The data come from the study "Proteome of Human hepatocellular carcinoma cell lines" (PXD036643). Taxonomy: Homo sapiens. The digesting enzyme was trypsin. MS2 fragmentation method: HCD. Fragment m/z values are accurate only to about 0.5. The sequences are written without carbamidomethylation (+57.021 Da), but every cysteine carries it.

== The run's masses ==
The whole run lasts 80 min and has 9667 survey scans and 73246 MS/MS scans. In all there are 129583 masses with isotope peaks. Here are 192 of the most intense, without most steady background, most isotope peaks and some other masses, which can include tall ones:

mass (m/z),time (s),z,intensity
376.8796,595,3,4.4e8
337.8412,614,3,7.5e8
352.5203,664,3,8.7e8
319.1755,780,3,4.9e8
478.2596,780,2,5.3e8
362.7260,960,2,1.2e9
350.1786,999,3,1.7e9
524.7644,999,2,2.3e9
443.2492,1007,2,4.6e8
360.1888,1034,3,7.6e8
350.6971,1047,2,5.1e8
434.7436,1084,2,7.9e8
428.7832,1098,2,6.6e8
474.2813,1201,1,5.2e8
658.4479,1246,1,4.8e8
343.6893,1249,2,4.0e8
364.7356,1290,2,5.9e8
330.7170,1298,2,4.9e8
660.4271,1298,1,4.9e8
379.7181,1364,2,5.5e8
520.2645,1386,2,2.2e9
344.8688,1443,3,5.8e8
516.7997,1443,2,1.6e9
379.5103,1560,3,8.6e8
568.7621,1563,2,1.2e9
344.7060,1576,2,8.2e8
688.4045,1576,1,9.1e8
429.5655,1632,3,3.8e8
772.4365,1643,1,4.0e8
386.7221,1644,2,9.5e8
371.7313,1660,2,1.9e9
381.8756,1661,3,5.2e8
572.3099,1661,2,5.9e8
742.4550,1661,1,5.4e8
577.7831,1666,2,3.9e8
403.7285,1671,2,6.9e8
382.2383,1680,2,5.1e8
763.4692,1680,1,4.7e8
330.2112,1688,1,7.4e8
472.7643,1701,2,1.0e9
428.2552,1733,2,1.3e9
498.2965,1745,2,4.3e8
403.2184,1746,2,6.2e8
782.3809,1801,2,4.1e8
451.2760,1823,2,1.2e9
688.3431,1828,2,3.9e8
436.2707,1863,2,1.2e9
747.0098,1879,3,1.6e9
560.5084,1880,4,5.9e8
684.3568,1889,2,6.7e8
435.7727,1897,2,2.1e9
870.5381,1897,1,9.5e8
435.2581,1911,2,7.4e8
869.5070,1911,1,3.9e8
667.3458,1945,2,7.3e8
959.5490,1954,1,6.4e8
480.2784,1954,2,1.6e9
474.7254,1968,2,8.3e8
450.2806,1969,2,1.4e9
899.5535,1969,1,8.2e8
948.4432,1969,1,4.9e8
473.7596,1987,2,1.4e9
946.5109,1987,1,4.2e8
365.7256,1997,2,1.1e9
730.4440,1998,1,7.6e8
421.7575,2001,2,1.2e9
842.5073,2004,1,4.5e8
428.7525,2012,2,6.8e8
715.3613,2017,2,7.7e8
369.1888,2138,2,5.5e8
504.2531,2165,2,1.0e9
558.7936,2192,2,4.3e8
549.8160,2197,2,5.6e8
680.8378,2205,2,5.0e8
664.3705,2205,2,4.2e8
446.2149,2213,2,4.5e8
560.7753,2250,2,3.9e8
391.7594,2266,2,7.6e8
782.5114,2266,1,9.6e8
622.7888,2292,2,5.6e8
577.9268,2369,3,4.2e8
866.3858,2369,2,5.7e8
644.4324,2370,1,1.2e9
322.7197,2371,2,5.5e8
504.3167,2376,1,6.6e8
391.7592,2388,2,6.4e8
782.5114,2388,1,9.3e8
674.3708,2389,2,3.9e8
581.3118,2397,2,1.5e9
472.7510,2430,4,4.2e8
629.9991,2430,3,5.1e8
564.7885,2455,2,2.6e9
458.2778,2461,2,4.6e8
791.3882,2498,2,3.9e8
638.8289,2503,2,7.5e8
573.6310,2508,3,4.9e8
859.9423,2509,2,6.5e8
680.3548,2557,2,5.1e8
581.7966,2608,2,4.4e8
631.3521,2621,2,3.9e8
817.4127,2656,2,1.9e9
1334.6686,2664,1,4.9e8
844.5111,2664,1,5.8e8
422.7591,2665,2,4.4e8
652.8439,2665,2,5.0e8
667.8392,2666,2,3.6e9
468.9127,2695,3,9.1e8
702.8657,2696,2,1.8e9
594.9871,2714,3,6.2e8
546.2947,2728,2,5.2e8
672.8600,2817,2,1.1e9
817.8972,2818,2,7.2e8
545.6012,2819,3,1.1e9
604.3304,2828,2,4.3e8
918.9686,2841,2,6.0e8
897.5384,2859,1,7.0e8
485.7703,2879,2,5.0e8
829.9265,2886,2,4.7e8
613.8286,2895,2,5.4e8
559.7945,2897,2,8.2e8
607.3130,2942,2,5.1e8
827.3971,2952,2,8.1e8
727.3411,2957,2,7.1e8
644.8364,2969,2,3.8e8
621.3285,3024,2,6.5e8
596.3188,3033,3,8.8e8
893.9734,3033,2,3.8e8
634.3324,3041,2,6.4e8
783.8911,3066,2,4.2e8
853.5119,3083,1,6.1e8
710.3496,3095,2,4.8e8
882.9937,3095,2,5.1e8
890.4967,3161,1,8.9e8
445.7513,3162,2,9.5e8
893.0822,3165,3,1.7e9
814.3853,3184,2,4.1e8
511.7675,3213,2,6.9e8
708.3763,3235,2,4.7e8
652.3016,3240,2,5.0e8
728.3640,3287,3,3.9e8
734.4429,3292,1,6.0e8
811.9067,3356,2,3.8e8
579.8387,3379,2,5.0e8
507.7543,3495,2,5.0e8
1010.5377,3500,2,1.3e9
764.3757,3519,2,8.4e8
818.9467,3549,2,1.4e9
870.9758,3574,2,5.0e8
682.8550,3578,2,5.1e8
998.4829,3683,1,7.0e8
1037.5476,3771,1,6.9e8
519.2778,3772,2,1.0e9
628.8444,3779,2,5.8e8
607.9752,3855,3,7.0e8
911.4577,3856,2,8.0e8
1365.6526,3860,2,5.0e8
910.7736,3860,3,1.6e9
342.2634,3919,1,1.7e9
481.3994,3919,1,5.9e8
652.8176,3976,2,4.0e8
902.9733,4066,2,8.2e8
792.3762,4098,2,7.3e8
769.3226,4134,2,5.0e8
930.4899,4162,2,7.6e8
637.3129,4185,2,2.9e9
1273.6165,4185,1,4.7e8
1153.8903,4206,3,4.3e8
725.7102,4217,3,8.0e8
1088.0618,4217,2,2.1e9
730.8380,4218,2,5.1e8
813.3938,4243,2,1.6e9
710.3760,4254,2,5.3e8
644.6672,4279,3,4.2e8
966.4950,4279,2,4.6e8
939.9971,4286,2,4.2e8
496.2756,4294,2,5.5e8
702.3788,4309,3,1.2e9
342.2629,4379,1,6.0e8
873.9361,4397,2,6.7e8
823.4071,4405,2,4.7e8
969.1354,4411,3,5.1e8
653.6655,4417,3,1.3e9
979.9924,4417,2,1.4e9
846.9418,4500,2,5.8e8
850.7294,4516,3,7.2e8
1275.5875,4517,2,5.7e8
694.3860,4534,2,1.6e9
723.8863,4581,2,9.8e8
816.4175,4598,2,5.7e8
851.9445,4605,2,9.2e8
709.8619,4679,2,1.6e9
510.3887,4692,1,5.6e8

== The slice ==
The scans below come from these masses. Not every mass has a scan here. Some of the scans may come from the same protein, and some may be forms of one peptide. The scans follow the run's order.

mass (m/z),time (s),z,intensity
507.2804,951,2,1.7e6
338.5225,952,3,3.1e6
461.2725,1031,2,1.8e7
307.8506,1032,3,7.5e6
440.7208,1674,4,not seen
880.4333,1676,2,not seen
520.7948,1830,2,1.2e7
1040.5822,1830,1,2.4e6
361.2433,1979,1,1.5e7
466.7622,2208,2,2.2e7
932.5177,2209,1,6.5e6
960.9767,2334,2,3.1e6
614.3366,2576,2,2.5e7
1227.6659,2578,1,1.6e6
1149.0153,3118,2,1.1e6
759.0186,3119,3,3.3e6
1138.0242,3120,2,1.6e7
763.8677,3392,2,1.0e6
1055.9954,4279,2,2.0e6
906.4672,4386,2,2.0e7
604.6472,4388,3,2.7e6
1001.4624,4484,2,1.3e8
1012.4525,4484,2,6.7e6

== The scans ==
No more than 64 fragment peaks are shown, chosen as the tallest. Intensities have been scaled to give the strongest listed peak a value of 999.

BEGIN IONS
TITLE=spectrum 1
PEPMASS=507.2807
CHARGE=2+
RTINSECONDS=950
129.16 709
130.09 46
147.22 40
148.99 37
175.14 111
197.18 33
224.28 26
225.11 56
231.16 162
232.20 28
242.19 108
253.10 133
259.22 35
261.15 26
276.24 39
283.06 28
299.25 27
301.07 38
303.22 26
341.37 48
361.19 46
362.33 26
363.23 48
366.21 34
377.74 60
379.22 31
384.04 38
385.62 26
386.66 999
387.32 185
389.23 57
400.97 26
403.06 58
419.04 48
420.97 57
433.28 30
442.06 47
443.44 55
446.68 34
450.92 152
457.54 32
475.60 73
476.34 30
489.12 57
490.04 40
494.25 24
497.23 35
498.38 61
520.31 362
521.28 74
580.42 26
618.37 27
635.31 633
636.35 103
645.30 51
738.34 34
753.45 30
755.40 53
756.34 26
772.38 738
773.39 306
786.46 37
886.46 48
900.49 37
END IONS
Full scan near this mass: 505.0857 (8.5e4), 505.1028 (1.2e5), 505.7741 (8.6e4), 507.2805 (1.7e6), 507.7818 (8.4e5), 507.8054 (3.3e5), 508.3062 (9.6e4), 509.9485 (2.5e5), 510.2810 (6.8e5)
What each peak is: 175.14 y(1), 224.28 b(2)-H2O, 225.11 b(2)-NH3, 242.19 b(2), 259.22 y(2)-NH3, 276.24 y(2), 379.22 b(3), 386.66 y(6)++, 389.23 y(3), 450.92 y(7)++, 476.34 b(4)-H2O, 494.25 b(4), 520.31 y(4), 521.28 y(4) isotope, 618.37 y(5)-NH3, 635.31 y(5), 636.35 y(5) isotope, 738.34 b(6), 755.40 y(6)-NH3, 756.34 y(6)-NH3 isotope, 772.38 y(6), 773.39 y(6) isotope, 900.49 y(7)
Candidate sequences:
* LKHDMLTR [99%]
Protein: RAD50-interacting protein 1 (RINT1, Q6NUQ1)

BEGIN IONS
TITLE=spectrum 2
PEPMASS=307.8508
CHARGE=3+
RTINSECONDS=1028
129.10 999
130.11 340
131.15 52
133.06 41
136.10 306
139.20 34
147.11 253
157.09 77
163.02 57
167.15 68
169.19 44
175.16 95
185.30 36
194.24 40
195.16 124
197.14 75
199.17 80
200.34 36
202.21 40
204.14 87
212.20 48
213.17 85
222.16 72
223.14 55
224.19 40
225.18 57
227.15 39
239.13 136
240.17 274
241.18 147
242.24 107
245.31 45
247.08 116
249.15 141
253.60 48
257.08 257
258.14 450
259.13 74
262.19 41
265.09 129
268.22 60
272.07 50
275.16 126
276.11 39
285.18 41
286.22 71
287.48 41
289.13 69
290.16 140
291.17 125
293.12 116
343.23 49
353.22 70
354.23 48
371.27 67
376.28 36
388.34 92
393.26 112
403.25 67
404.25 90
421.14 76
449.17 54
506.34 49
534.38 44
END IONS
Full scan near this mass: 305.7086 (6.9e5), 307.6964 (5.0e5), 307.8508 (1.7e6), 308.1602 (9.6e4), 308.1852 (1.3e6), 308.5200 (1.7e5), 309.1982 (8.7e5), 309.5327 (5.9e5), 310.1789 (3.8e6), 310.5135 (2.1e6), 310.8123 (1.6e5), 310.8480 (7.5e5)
What each peak is: 129.10 y(1)-H2O, 136.10 imm Y, 147.11 y(1), 257.08 y(2)-H2O, 258.14 y(2)-NH3, 275.16 y(2), 388.34 y(3) or b(6)++
Candidate sequences:
* IKEYIQK [90%]

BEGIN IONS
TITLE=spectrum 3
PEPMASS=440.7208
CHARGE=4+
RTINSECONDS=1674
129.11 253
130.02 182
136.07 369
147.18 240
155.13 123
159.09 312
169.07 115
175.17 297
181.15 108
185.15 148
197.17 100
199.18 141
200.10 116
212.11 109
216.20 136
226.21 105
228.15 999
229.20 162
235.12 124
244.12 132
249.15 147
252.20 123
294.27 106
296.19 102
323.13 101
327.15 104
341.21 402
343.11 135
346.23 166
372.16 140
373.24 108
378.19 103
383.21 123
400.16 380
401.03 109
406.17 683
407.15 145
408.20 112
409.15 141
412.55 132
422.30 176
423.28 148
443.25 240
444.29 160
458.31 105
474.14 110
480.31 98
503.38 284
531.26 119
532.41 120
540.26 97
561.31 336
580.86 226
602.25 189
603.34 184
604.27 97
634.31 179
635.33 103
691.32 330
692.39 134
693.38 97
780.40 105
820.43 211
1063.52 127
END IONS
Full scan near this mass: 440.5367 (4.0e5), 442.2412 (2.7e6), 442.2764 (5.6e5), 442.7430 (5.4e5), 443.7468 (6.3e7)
What each peak is: 136.07 imm Y, 159.09 imm W, 175.17 y(1) or b(3)++, 252.20 b(5)++, 346.23 y(6)++, 378.19 a(4) or b(8)++, 383.21 y(3)-NH3, 400.16 y(3), 401.03 y(3) isotope, 406.17 b(4), 407.15 b(4) isotope, 532.41 y(9)++, 580.86 y(10)++, 634.31 y(5), 691.32 y(6), 692.39 y(6) isotope, 820.43 y(7), 1063.52 y(9)
Candidate sequences:
* KYGGPPPGWEGPHPQR [99%]
Protein: RNA-binding protein 47 (RBM47, A0AV96)

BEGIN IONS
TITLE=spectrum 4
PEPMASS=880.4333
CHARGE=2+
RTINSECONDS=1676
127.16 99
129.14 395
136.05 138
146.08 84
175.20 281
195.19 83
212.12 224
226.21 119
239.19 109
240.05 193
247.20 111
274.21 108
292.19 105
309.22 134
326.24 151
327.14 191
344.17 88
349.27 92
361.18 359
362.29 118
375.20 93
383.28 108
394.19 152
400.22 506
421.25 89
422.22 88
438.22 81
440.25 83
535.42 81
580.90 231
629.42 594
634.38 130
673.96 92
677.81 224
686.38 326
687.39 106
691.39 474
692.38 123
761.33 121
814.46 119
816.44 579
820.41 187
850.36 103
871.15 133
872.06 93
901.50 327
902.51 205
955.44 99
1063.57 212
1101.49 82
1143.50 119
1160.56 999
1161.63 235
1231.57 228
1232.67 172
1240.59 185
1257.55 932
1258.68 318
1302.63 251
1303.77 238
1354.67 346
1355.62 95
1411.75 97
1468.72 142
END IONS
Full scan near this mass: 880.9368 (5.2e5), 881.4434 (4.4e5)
Same neutral mass as scan 3, in a different charge state and at about the same time. Recurring here: that scan's y(3), y(5), y(6), y(7), y(9) and y(10)++.
What each peak is: 136.05 imm Y, 175.20 y(1), 274.21 b(2)-H2O, 292.19 b(2), 349.27 b(3), 383.28 y(3)-NH3, 400.22 y(3), 535.42 b(10)++, 580.90 y(10)++, 629.42 y(11)++, 634.38 y(5), 677.81 y(12)++, 691.39 y(6), 692.38 y(6) isotope, 816.44 y(15)++, 820.41 y(7), 1063.57 y(9), 1143.50 y(10)-NH3, 1160.56 y(10), 1161.63 y(10) isotope, 1240.59 y(11)-NH3, 1257.55 y(11), 1258.68 y(11) isotope, 1354.67 y(12), 1355.62 y(12) isotope, 1411.75 y(13), 1468.72 y(14)
Candidate sequences:
* KYGGPPPGWEGPHPQR [99%]
Protein: RNA-binding protein 47 (RBM47, A0AV96)

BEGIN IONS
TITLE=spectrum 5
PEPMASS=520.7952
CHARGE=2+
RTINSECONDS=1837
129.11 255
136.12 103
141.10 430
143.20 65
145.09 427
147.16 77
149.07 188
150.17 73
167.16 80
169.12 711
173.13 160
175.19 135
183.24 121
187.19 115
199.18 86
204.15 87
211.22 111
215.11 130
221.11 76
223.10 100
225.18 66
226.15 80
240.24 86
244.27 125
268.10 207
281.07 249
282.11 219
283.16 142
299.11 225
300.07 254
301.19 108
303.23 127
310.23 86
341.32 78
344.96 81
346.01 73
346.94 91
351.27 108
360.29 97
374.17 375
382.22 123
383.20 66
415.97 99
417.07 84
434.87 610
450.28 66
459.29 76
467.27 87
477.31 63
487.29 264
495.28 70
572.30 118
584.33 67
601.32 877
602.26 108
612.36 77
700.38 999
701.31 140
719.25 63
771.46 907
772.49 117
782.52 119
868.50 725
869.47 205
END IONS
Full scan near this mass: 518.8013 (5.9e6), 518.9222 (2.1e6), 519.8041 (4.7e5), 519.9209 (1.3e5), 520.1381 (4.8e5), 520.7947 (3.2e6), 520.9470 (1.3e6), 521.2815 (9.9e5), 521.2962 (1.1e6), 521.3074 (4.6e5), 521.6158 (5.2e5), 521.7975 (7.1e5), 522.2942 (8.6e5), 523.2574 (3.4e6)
What each peak is: 145.09 a(2), 173.13 b(2), 175.19 y(1), 244.27 y(5)++, 303.23 y(3), 341.32 b(4), 374.17 y(4), 434.87 y(9)++, 487.29 y(5), 584.33 y(6)-NH3, 601.32 y(6), 602.26 y(6) isotope, 700.38 y(7), 701.31 y(7) isotope, 771.46 y(8), 772.49 y(8) isotope, 868.50 y(9), 869.47 y(9) isotope
Candidate sequences:
* TAPAVNLAGAR [99%]
Protein: Serine/arginine repetitive matrix protein 2 (SRRM2, Q9UQ35)

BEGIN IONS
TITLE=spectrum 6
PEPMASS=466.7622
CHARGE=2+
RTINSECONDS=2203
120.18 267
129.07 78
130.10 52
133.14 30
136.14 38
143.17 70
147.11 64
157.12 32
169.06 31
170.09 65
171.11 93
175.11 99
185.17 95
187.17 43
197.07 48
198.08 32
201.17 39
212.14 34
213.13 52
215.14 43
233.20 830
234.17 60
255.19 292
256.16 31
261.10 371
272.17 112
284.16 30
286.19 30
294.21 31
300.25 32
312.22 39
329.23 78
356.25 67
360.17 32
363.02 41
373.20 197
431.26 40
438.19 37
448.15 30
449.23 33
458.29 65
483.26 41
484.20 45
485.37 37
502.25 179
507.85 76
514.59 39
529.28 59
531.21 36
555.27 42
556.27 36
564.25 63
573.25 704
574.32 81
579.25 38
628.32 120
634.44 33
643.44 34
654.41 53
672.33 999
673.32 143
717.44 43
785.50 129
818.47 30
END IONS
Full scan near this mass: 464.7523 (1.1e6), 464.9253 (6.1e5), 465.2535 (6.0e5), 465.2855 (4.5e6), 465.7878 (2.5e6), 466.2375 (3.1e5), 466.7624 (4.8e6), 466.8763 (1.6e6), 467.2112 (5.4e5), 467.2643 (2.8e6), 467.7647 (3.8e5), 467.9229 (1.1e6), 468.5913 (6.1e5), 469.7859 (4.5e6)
What each peak is: 129.07 y(1)-H2O, 147.11 y(1), 233.20 a(2), 261.10 y(2) or b(2), 356.25 b(3)-H2O, 360.17 y(3), 431.26 y(4), 484.20 b(4)-H2O, 502.25 b(4), 555.27 b(5)-H2O, 573.25 b(5), 574.32 b(5) isotope, 654.41 b(6)-H2O, 672.33 y(6), 673.32 y(6) isotope, 785.50 y(7)
Candidate sequences:
* FLLQAVNQ [98%]
Protein: Regulator of nonsense transcripts 3B (UPF3B, Q9BZI7)

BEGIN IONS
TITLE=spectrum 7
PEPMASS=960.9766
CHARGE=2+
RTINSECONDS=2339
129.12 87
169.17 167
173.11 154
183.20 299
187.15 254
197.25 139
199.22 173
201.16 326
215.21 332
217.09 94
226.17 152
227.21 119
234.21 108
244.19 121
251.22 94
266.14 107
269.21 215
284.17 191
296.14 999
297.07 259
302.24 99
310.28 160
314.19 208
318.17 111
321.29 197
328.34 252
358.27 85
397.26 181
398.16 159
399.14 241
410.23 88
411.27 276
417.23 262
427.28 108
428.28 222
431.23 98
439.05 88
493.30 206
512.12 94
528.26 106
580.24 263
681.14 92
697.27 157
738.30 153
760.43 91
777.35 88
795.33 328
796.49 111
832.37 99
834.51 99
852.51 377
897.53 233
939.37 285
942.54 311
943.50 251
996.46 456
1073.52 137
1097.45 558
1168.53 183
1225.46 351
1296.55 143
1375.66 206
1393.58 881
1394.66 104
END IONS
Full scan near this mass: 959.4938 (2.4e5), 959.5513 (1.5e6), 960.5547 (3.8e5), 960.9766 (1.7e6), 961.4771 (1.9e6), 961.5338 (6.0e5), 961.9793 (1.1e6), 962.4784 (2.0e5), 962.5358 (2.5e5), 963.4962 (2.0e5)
What each peak is: 129.12 y(1)-H2O, 173.11 a(2), 183.20 b(2)-H2O, 201.16 b(2), 217.09 y(2)-NH3, 234.21 y(2), 296.14 b(3)-H2O, 314.19 b(3), 321.29 y(3), 427.28 b(4), 493.30 y(5), 528.26 b(5), 580.24 y(6), 697.27 y(17)++, 738.30 y(8), 777.35 y(9)-H2O, 795.33 y(9), 852.51 y(10), 897.53 a(10), 939.37 y(11), 996.46 y(12), 1097.45 y(13), 1168.53 y(14), 1225.46 y(15), 1296.55 y(16), 1393.58 y(17), 1394.66 y(17) isotope
Candidate sequences:
* VTLLTPAGATGSGGGTSGDSSK [99%]
Protein: Regulator of nonsense transcripts 3B (UPF3B, Q9BZI7)

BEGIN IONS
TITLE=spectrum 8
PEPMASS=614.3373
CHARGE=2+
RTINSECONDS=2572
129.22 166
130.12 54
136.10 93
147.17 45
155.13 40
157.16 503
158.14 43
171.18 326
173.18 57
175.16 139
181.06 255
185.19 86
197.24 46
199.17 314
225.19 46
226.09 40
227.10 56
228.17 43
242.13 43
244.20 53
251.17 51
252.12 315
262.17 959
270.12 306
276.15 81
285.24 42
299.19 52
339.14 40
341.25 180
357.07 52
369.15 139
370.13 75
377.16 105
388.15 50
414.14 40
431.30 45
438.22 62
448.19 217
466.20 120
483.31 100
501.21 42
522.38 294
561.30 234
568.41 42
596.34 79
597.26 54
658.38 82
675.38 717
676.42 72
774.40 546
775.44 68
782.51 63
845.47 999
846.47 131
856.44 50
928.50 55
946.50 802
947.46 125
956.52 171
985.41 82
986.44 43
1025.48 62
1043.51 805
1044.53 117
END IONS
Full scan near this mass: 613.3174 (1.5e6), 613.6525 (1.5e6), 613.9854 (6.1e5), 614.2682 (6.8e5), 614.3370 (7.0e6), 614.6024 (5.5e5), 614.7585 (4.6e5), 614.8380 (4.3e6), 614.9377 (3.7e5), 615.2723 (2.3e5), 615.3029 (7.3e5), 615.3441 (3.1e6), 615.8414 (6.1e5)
What each peak is: 157.16 a(2), 175.16 y(1), 185.19 b(2), 244.20 y(2)-H2O, 262.17 y(2), 377.16 y(3), 448.19 y(4), 522.38 y(10)++, 561.30 y(5), 658.38 y(6)-NH3, 675.38 y(6), 676.42 y(6) isotope, 774.40 y(7), 775.44 y(7) isotope, 845.47 y(8), 846.47 y(8) isotope, 928.50 y(9)-H2O, 946.50 y(9), 947.46 y(9) isotope, 1043.51 y(10), 1044.53 y(10) isotope
Candidate sequences:
* AIPTAVNLADSR [99%]
Protein: Serine/arginine repetitive matrix protein 2 (SRRM2, Q9UQ35)

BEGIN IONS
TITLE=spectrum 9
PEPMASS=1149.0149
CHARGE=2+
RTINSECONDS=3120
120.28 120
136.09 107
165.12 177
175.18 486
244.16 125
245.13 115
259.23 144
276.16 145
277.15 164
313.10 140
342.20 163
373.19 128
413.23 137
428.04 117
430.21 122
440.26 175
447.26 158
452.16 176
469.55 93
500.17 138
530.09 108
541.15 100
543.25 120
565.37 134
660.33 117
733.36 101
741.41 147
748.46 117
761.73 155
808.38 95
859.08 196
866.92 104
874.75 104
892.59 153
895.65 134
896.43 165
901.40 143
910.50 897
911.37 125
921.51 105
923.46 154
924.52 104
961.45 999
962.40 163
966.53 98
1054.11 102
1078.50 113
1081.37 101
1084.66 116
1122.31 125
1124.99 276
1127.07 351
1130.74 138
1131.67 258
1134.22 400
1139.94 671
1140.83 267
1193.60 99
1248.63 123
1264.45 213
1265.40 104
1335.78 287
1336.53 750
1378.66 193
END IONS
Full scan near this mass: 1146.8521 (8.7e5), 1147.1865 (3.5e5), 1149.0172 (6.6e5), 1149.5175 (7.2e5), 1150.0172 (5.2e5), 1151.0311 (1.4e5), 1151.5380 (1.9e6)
What each peak is: nothing assigned
Candidate sequences: unidentified

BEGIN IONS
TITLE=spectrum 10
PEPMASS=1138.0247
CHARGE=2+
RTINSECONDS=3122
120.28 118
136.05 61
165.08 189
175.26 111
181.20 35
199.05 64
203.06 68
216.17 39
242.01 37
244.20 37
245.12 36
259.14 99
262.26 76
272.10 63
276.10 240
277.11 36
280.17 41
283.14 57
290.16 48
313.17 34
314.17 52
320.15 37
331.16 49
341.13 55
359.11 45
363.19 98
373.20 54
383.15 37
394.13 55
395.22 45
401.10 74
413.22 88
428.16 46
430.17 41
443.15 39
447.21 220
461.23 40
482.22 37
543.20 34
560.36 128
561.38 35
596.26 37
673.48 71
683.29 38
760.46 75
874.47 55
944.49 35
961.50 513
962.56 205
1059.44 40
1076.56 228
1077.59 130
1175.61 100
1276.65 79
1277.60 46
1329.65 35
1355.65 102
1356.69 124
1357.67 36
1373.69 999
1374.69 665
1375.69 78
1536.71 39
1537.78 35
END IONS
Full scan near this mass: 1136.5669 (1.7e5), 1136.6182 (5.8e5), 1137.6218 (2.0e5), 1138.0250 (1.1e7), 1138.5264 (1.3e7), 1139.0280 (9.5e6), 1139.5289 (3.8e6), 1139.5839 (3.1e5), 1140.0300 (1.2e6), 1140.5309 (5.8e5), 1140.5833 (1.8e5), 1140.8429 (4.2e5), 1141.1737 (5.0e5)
What each peak is: 136.05 imm Y, 175.26 y(1), 244.20 y(2)-H2O, 259.14 b(2)-NH3, 262.26 y(2), 276.10 b(2), 363.19 b(3), 373.20 y(3)-NH3, 430.17 y(4)-NH3, 447.21 y(4), 461.23 b(4)-NH3, 560.36 y(5), 561.38 y(5) isotope, 673.48 y(6), 760.46 y(7), 944.49 y(9)-NH3, 961.50 y(9), 962.56 y(9) isotope, 1059.44 y(10)-NH3, 1076.56 y(10), 1077.59 y(10) isotope, 1175.61 y(11), 1276.65 y(12), 1277.60 y(12) isotope, 1355.65 y(13)-H2O, 1356.69 y(13)-NH3, 1357.67 y(13)-NH3 isotope, 1373.69 y(13), 1374.69 y(13) isotope, 1536.71 y(14), 1537.78 y(14) isotope
Candidate sequences:
* FQSDSSSYPTVDSNSLLGQSR [99%]
Protein: Serine/arginine repetitive matrix protein 2 (SRRM2, Q9UQ35)

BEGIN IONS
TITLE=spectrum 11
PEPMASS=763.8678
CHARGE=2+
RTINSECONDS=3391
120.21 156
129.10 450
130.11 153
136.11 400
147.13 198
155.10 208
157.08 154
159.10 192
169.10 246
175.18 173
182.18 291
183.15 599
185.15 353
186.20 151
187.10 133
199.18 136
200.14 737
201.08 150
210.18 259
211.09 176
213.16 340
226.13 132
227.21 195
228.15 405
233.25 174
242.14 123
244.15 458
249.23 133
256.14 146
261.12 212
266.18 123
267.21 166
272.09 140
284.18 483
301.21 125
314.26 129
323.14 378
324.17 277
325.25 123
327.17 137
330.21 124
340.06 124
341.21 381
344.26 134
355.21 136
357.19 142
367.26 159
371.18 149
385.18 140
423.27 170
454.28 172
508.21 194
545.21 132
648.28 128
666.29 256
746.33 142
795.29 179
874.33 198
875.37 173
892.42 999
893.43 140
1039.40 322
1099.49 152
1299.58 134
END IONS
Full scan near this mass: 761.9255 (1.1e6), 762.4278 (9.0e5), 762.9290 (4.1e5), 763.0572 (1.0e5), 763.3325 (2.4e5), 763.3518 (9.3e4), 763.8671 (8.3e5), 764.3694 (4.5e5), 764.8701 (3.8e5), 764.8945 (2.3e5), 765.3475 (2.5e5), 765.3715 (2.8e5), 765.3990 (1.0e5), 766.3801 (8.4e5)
What each peak is: 120.21 imm F, 129.10 y(1)-H2O, 147.13 y(1), 200.14 a(2), 210.18 b(2)-H2O, 228.15 b(2), 244.15 y(2)-NH3, 261.12 y(2), 323.14 b(3)-H2O, 330.21 y(3)-H2O, 341.21 b(3), 508.21 y(4), 648.28 y(6)-H2O, 666.29 y(6), 795.29 y(7), 874.33 y(8)-H2O, 892.42 y(8), 893.43 y(8) isotope, 1039.40 y(9), 1299.58 y(11)
Candidate sequences:
* QVLFFPEGTCSNK [99%]
Protein: Lysophospholipid acyltransferase LPCAT4 (LPCAT4, Q643R3)

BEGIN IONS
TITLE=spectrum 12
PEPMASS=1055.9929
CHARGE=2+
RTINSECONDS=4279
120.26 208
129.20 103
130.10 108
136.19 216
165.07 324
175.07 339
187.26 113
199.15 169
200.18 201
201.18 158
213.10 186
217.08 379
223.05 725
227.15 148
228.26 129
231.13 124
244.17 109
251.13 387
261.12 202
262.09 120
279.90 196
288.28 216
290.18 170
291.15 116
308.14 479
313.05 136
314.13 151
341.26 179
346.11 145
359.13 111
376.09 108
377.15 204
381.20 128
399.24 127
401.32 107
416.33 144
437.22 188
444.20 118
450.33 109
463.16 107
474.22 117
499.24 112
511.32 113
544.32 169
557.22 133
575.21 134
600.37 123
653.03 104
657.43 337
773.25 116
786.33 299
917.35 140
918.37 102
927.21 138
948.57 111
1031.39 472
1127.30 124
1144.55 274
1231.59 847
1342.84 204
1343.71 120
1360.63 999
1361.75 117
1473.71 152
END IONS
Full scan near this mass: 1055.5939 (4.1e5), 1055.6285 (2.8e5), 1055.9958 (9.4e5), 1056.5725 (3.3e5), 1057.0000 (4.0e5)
What each peak is: 175.07 y(1), 279.90 a(2), 288.28 y(2), 290.18 b(2)-H2O, 308.14 b(2), 399.24 y(3)-NH3, 416.33 y(3), 437.22 b(3), 544.32 y(4), 657.43 y(5), 786.33 y(6), 917.35 y(7), 918.37 y(7) isotope, 1031.39 y(8), 1144.55 y(9), 1231.59 y(10), 1360.63 y(11), 1361.75 y(11) isotope, 1473.71 y(12)
Candidate sequences:
* FCESNIESLNMELQQLR [99%]
Protein: Dynamin-binding protein (DNMBP, Q6XZF7)

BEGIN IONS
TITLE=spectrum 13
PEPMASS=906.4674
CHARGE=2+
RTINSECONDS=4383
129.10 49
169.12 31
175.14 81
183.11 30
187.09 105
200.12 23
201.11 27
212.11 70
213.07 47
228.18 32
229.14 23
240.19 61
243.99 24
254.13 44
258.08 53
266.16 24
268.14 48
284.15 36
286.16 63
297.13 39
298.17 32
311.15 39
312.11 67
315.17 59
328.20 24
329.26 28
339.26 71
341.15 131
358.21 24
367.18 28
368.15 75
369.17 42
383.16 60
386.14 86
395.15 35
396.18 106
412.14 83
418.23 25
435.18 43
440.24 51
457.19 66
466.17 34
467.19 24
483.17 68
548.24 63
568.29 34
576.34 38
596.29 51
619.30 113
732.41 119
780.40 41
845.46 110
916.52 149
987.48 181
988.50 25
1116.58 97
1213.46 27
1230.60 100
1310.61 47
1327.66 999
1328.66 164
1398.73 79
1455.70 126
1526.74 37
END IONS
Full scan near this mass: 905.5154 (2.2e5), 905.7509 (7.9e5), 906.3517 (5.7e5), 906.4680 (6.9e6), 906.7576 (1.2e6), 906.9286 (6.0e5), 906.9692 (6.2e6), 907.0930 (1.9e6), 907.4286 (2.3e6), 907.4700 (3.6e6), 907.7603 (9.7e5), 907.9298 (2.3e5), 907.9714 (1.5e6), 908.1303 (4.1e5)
What each peak is: 169.12 b(2)-H2O, 175.14 y(1), 187.09 b(2), 258.08 a(3), 268.14 b(3)-H2O, 329.26 a(4), 339.26 b(4)-H2O, 386.14 a(5), 396.18 b(5)-H2O, 418.23 y(3)-NH3, 435.18 y(3), 457.19 a(6), 548.24 y(4), 619.30 y(5), 732.41 y(6), 845.46 y(7), 916.52 y(8), 987.48 y(9), 988.50 y(9) isotope, 1116.58 y(10), 1230.60 y(11), 1310.61 y(12)-NH3, 1327.66 y(12), 1328.66 y(12) isotope, 1398.73 y(13), 1455.70 y(14), 1526.74 y(15)
Candidate sequences:
* EGVAGAPNEAALLALMER [99%]
Protein: RNA-binding protein 47 (RBM47, A0AV96)

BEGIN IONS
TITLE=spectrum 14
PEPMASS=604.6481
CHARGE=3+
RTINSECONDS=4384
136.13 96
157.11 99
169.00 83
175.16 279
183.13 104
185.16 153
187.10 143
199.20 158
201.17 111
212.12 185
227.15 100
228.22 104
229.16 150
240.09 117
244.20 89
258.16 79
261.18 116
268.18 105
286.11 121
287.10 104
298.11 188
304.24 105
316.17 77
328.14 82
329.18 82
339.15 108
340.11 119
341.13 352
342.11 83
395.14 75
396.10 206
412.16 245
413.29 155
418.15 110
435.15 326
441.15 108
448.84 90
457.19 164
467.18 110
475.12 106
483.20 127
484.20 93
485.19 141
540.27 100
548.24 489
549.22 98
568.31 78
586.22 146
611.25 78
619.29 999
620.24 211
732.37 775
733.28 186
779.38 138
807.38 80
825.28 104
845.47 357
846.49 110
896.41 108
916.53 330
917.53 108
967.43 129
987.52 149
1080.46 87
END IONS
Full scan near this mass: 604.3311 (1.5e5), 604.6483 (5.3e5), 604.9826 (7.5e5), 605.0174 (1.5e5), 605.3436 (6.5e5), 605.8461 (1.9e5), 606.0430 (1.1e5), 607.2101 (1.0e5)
The same neutral mass as scan 13, in a different charge state and at about the same time. Recurring here: scan 13's y(1), y(3), y(4), y(5), y(6), y(7), y(8) and y(9).
What each peak is: 157.11 y(1)-H2O, 169.00 b(2)-H2O, 175.16 y(1), 187.10 b(2), 258.16 a(3), 286.11 b(3), 304.24 y(2), 329.18 a(4), 339.15 b(4)-H2O, 418.15 y(3)-NH3, 435.15 y(3), 448.84 b(10)++, 457.19 a(6), 467.18 b(6)-H2O, 485.19 b(6), 548.24 y(4), 549.22 y(4) isotope, 619.29 y(5), 620.24 y(5) isotope, 732.37 y(6), 733.28 y(6) isotope, 807.38 b(9)-H2O, 825.28 b(9), 845.47 y(7), 846.49 y(7) isotope, 896.41 b(10), 916.53 y(8), 917.53 y(8) isotope, 967.43 b(11), 987.52 y(9), 1080.46 b(12)
Candidate sequences:
* EGVAGAPNEAALLALMER [99%]
Protein: RNA-binding protein 47 (RBM47, A0AV96)

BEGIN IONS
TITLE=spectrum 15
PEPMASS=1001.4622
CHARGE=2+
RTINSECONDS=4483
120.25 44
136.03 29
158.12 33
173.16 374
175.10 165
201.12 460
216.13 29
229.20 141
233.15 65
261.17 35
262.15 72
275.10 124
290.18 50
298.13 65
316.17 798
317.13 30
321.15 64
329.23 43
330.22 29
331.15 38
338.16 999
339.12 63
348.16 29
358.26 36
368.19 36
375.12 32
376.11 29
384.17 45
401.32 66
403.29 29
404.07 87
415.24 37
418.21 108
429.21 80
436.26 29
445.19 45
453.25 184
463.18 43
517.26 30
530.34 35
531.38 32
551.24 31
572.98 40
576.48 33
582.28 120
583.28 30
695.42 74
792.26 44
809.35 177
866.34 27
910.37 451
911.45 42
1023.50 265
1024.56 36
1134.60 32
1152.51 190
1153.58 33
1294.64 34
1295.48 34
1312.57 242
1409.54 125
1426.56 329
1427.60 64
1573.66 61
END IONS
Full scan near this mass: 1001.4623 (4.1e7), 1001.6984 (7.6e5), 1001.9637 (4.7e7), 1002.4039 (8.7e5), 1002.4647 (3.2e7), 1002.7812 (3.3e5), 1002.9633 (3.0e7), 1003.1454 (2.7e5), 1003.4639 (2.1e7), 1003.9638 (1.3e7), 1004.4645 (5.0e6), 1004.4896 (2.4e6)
What each peak is: 136.03 imm Y, 158.12 y(1)-NH3, 173.16 a(2), 175.10 y(1), 201.12 b(2), 298.13 b(3)-H2O, 316.17 b(3), 321.15 y(2)-NH3, 338.16 y(2), 401.32 a(4), 429.21 b(4), 436.26 y(3)-NH3, 453.25 y(3), 582.28 y(4), 583.28 y(4) isotope, 695.42 y(5), 792.26 y(6)-NH3, 809.35 y(6), 910.37 y(7), 911.45 y(7) isotope, 1023.50 y(8), 1024.56 y(8) isotope, 1134.60 y(9)-H2O, 1152.51 y(9), 1153.58 y(9) isotope, 1294.64 y(10)-H2O, 1295.48 y(10)-NH3, 1312.57 y(10), 1409.54 y(11)-NH3, 1426.56 y(11), 1427.60 y(11) isotope, 1573.66 y(12)
Candidate sequences:
* SLDLFNCEITNLEDYR [99%]
Protein: Acidic leucine-rich nuclear phosphoprotein 32 family member E (ANP32E, Q9BTT0)

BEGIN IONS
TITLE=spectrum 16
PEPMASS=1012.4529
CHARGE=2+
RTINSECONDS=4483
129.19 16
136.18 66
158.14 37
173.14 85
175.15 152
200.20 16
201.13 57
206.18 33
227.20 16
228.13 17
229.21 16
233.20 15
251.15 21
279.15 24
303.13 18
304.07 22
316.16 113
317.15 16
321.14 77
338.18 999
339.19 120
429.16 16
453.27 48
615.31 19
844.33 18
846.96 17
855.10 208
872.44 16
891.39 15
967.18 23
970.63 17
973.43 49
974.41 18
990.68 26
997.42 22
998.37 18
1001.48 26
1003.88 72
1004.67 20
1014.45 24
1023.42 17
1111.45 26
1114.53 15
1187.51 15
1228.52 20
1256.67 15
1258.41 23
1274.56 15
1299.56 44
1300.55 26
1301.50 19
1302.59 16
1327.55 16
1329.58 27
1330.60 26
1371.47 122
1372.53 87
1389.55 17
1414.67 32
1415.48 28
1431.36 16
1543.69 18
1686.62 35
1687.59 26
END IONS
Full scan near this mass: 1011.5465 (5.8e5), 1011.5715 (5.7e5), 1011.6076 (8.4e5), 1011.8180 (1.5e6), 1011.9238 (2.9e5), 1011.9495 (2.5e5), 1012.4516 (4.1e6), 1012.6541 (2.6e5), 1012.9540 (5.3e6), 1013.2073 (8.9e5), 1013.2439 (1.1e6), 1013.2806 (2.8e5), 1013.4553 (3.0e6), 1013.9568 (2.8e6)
Compared with scan 15, this peptide measures about 21.98 Da heavier. Shared peaks include scan 15's b(2), y(1) and y(3).
What each peak is: 136.18 imm Y, 158.14 y(1)-NH3, 173.14 a(2), 175.15 y(1), 201.13 b(2), 338.18 y(2) or b(3), 453.27 y(3), 973.43 a(8), 1001.48 b(8), 1114.53 b(9), 1329.58 b(11), 1330.60 b(11) isotope, 1414.67 a(12)
Candidate sequences:
* SLDLFNCEITNLEDYR and a sodium ion in place of a proton (+21.982 Da), position not fixed by the fragments [90%]
Protein: Acidic leucine-rich nuclear phosphoprotein 32 family member E (ANP32E, Q9BTT0)

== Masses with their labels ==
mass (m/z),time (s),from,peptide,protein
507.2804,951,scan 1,LKHDMLTR,RINT1
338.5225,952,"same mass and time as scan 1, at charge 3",LKHDMLTR,RINT1
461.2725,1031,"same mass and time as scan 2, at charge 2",IKEYIQK,-
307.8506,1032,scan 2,IKEYIQK,-
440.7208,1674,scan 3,KYGGPPPGWEGPHPQR,RBM47
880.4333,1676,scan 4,KYGGPPPGWEGPHPQR,RBM47
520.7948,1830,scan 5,TAPAVNLAGAR,SRRM2
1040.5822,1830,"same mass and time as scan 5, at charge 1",TAPAVNLAGAR,SRRM2
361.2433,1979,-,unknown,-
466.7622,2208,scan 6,FLLQAVNQ,UPF3B
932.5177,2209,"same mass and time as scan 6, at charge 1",FLLQAVNQ,UPF3B
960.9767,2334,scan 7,VTLLTPAGATGSGGGTSGDSSK,UPF3B
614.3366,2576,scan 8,AIPTAVNLADSR,SRRM2
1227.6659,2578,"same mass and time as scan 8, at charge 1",AIPTAVNLADSR,SRRM2
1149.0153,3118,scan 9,unknown,-
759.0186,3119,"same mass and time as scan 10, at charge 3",FQSDSSSYPTVDSNSLLGQSR,SRRM2
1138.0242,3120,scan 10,FQSDSSSYPTVDSNSLLGQSR,SRRM2
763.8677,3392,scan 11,QVLFFPEGTCSNK,LPCAT4
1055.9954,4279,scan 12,FCESNIESLNMELQQLR,DNMBP
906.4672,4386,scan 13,EGVAGAPNEAALLALMER,RBM47
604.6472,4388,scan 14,EGVAGAPNEAALLALMER,RBM47
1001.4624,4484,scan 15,SLDLFNCEITNLEDYR,ANP32E
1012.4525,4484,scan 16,SLDLFNCEITNLEDYR + a sodium ion in place of a proton (+21.982 Da) (site open),ANP32E

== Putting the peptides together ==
- Scans 3, 4, 13 and 14: 2 peptides of RNA-binding protein 47 (RBM47, A0AV96). These scans cover residues 24-41 and 54-69 of its 593 residues.
- Scans 5, 8 and 10: 3 peptides of Serine/arginine repetitive matrix protein 2 (SRRM2, Q9UQ35). These scans cover residues 1138-1158, 2249-2260 and 2291-2301 of its 2752 residues.
- Scans 6 and 7: 2 peptides of Regulator of nonsense transcripts 3B (UPF3B, Q9BZI7). These scans cover residues 14-35 and 273-280 of its 483 residues.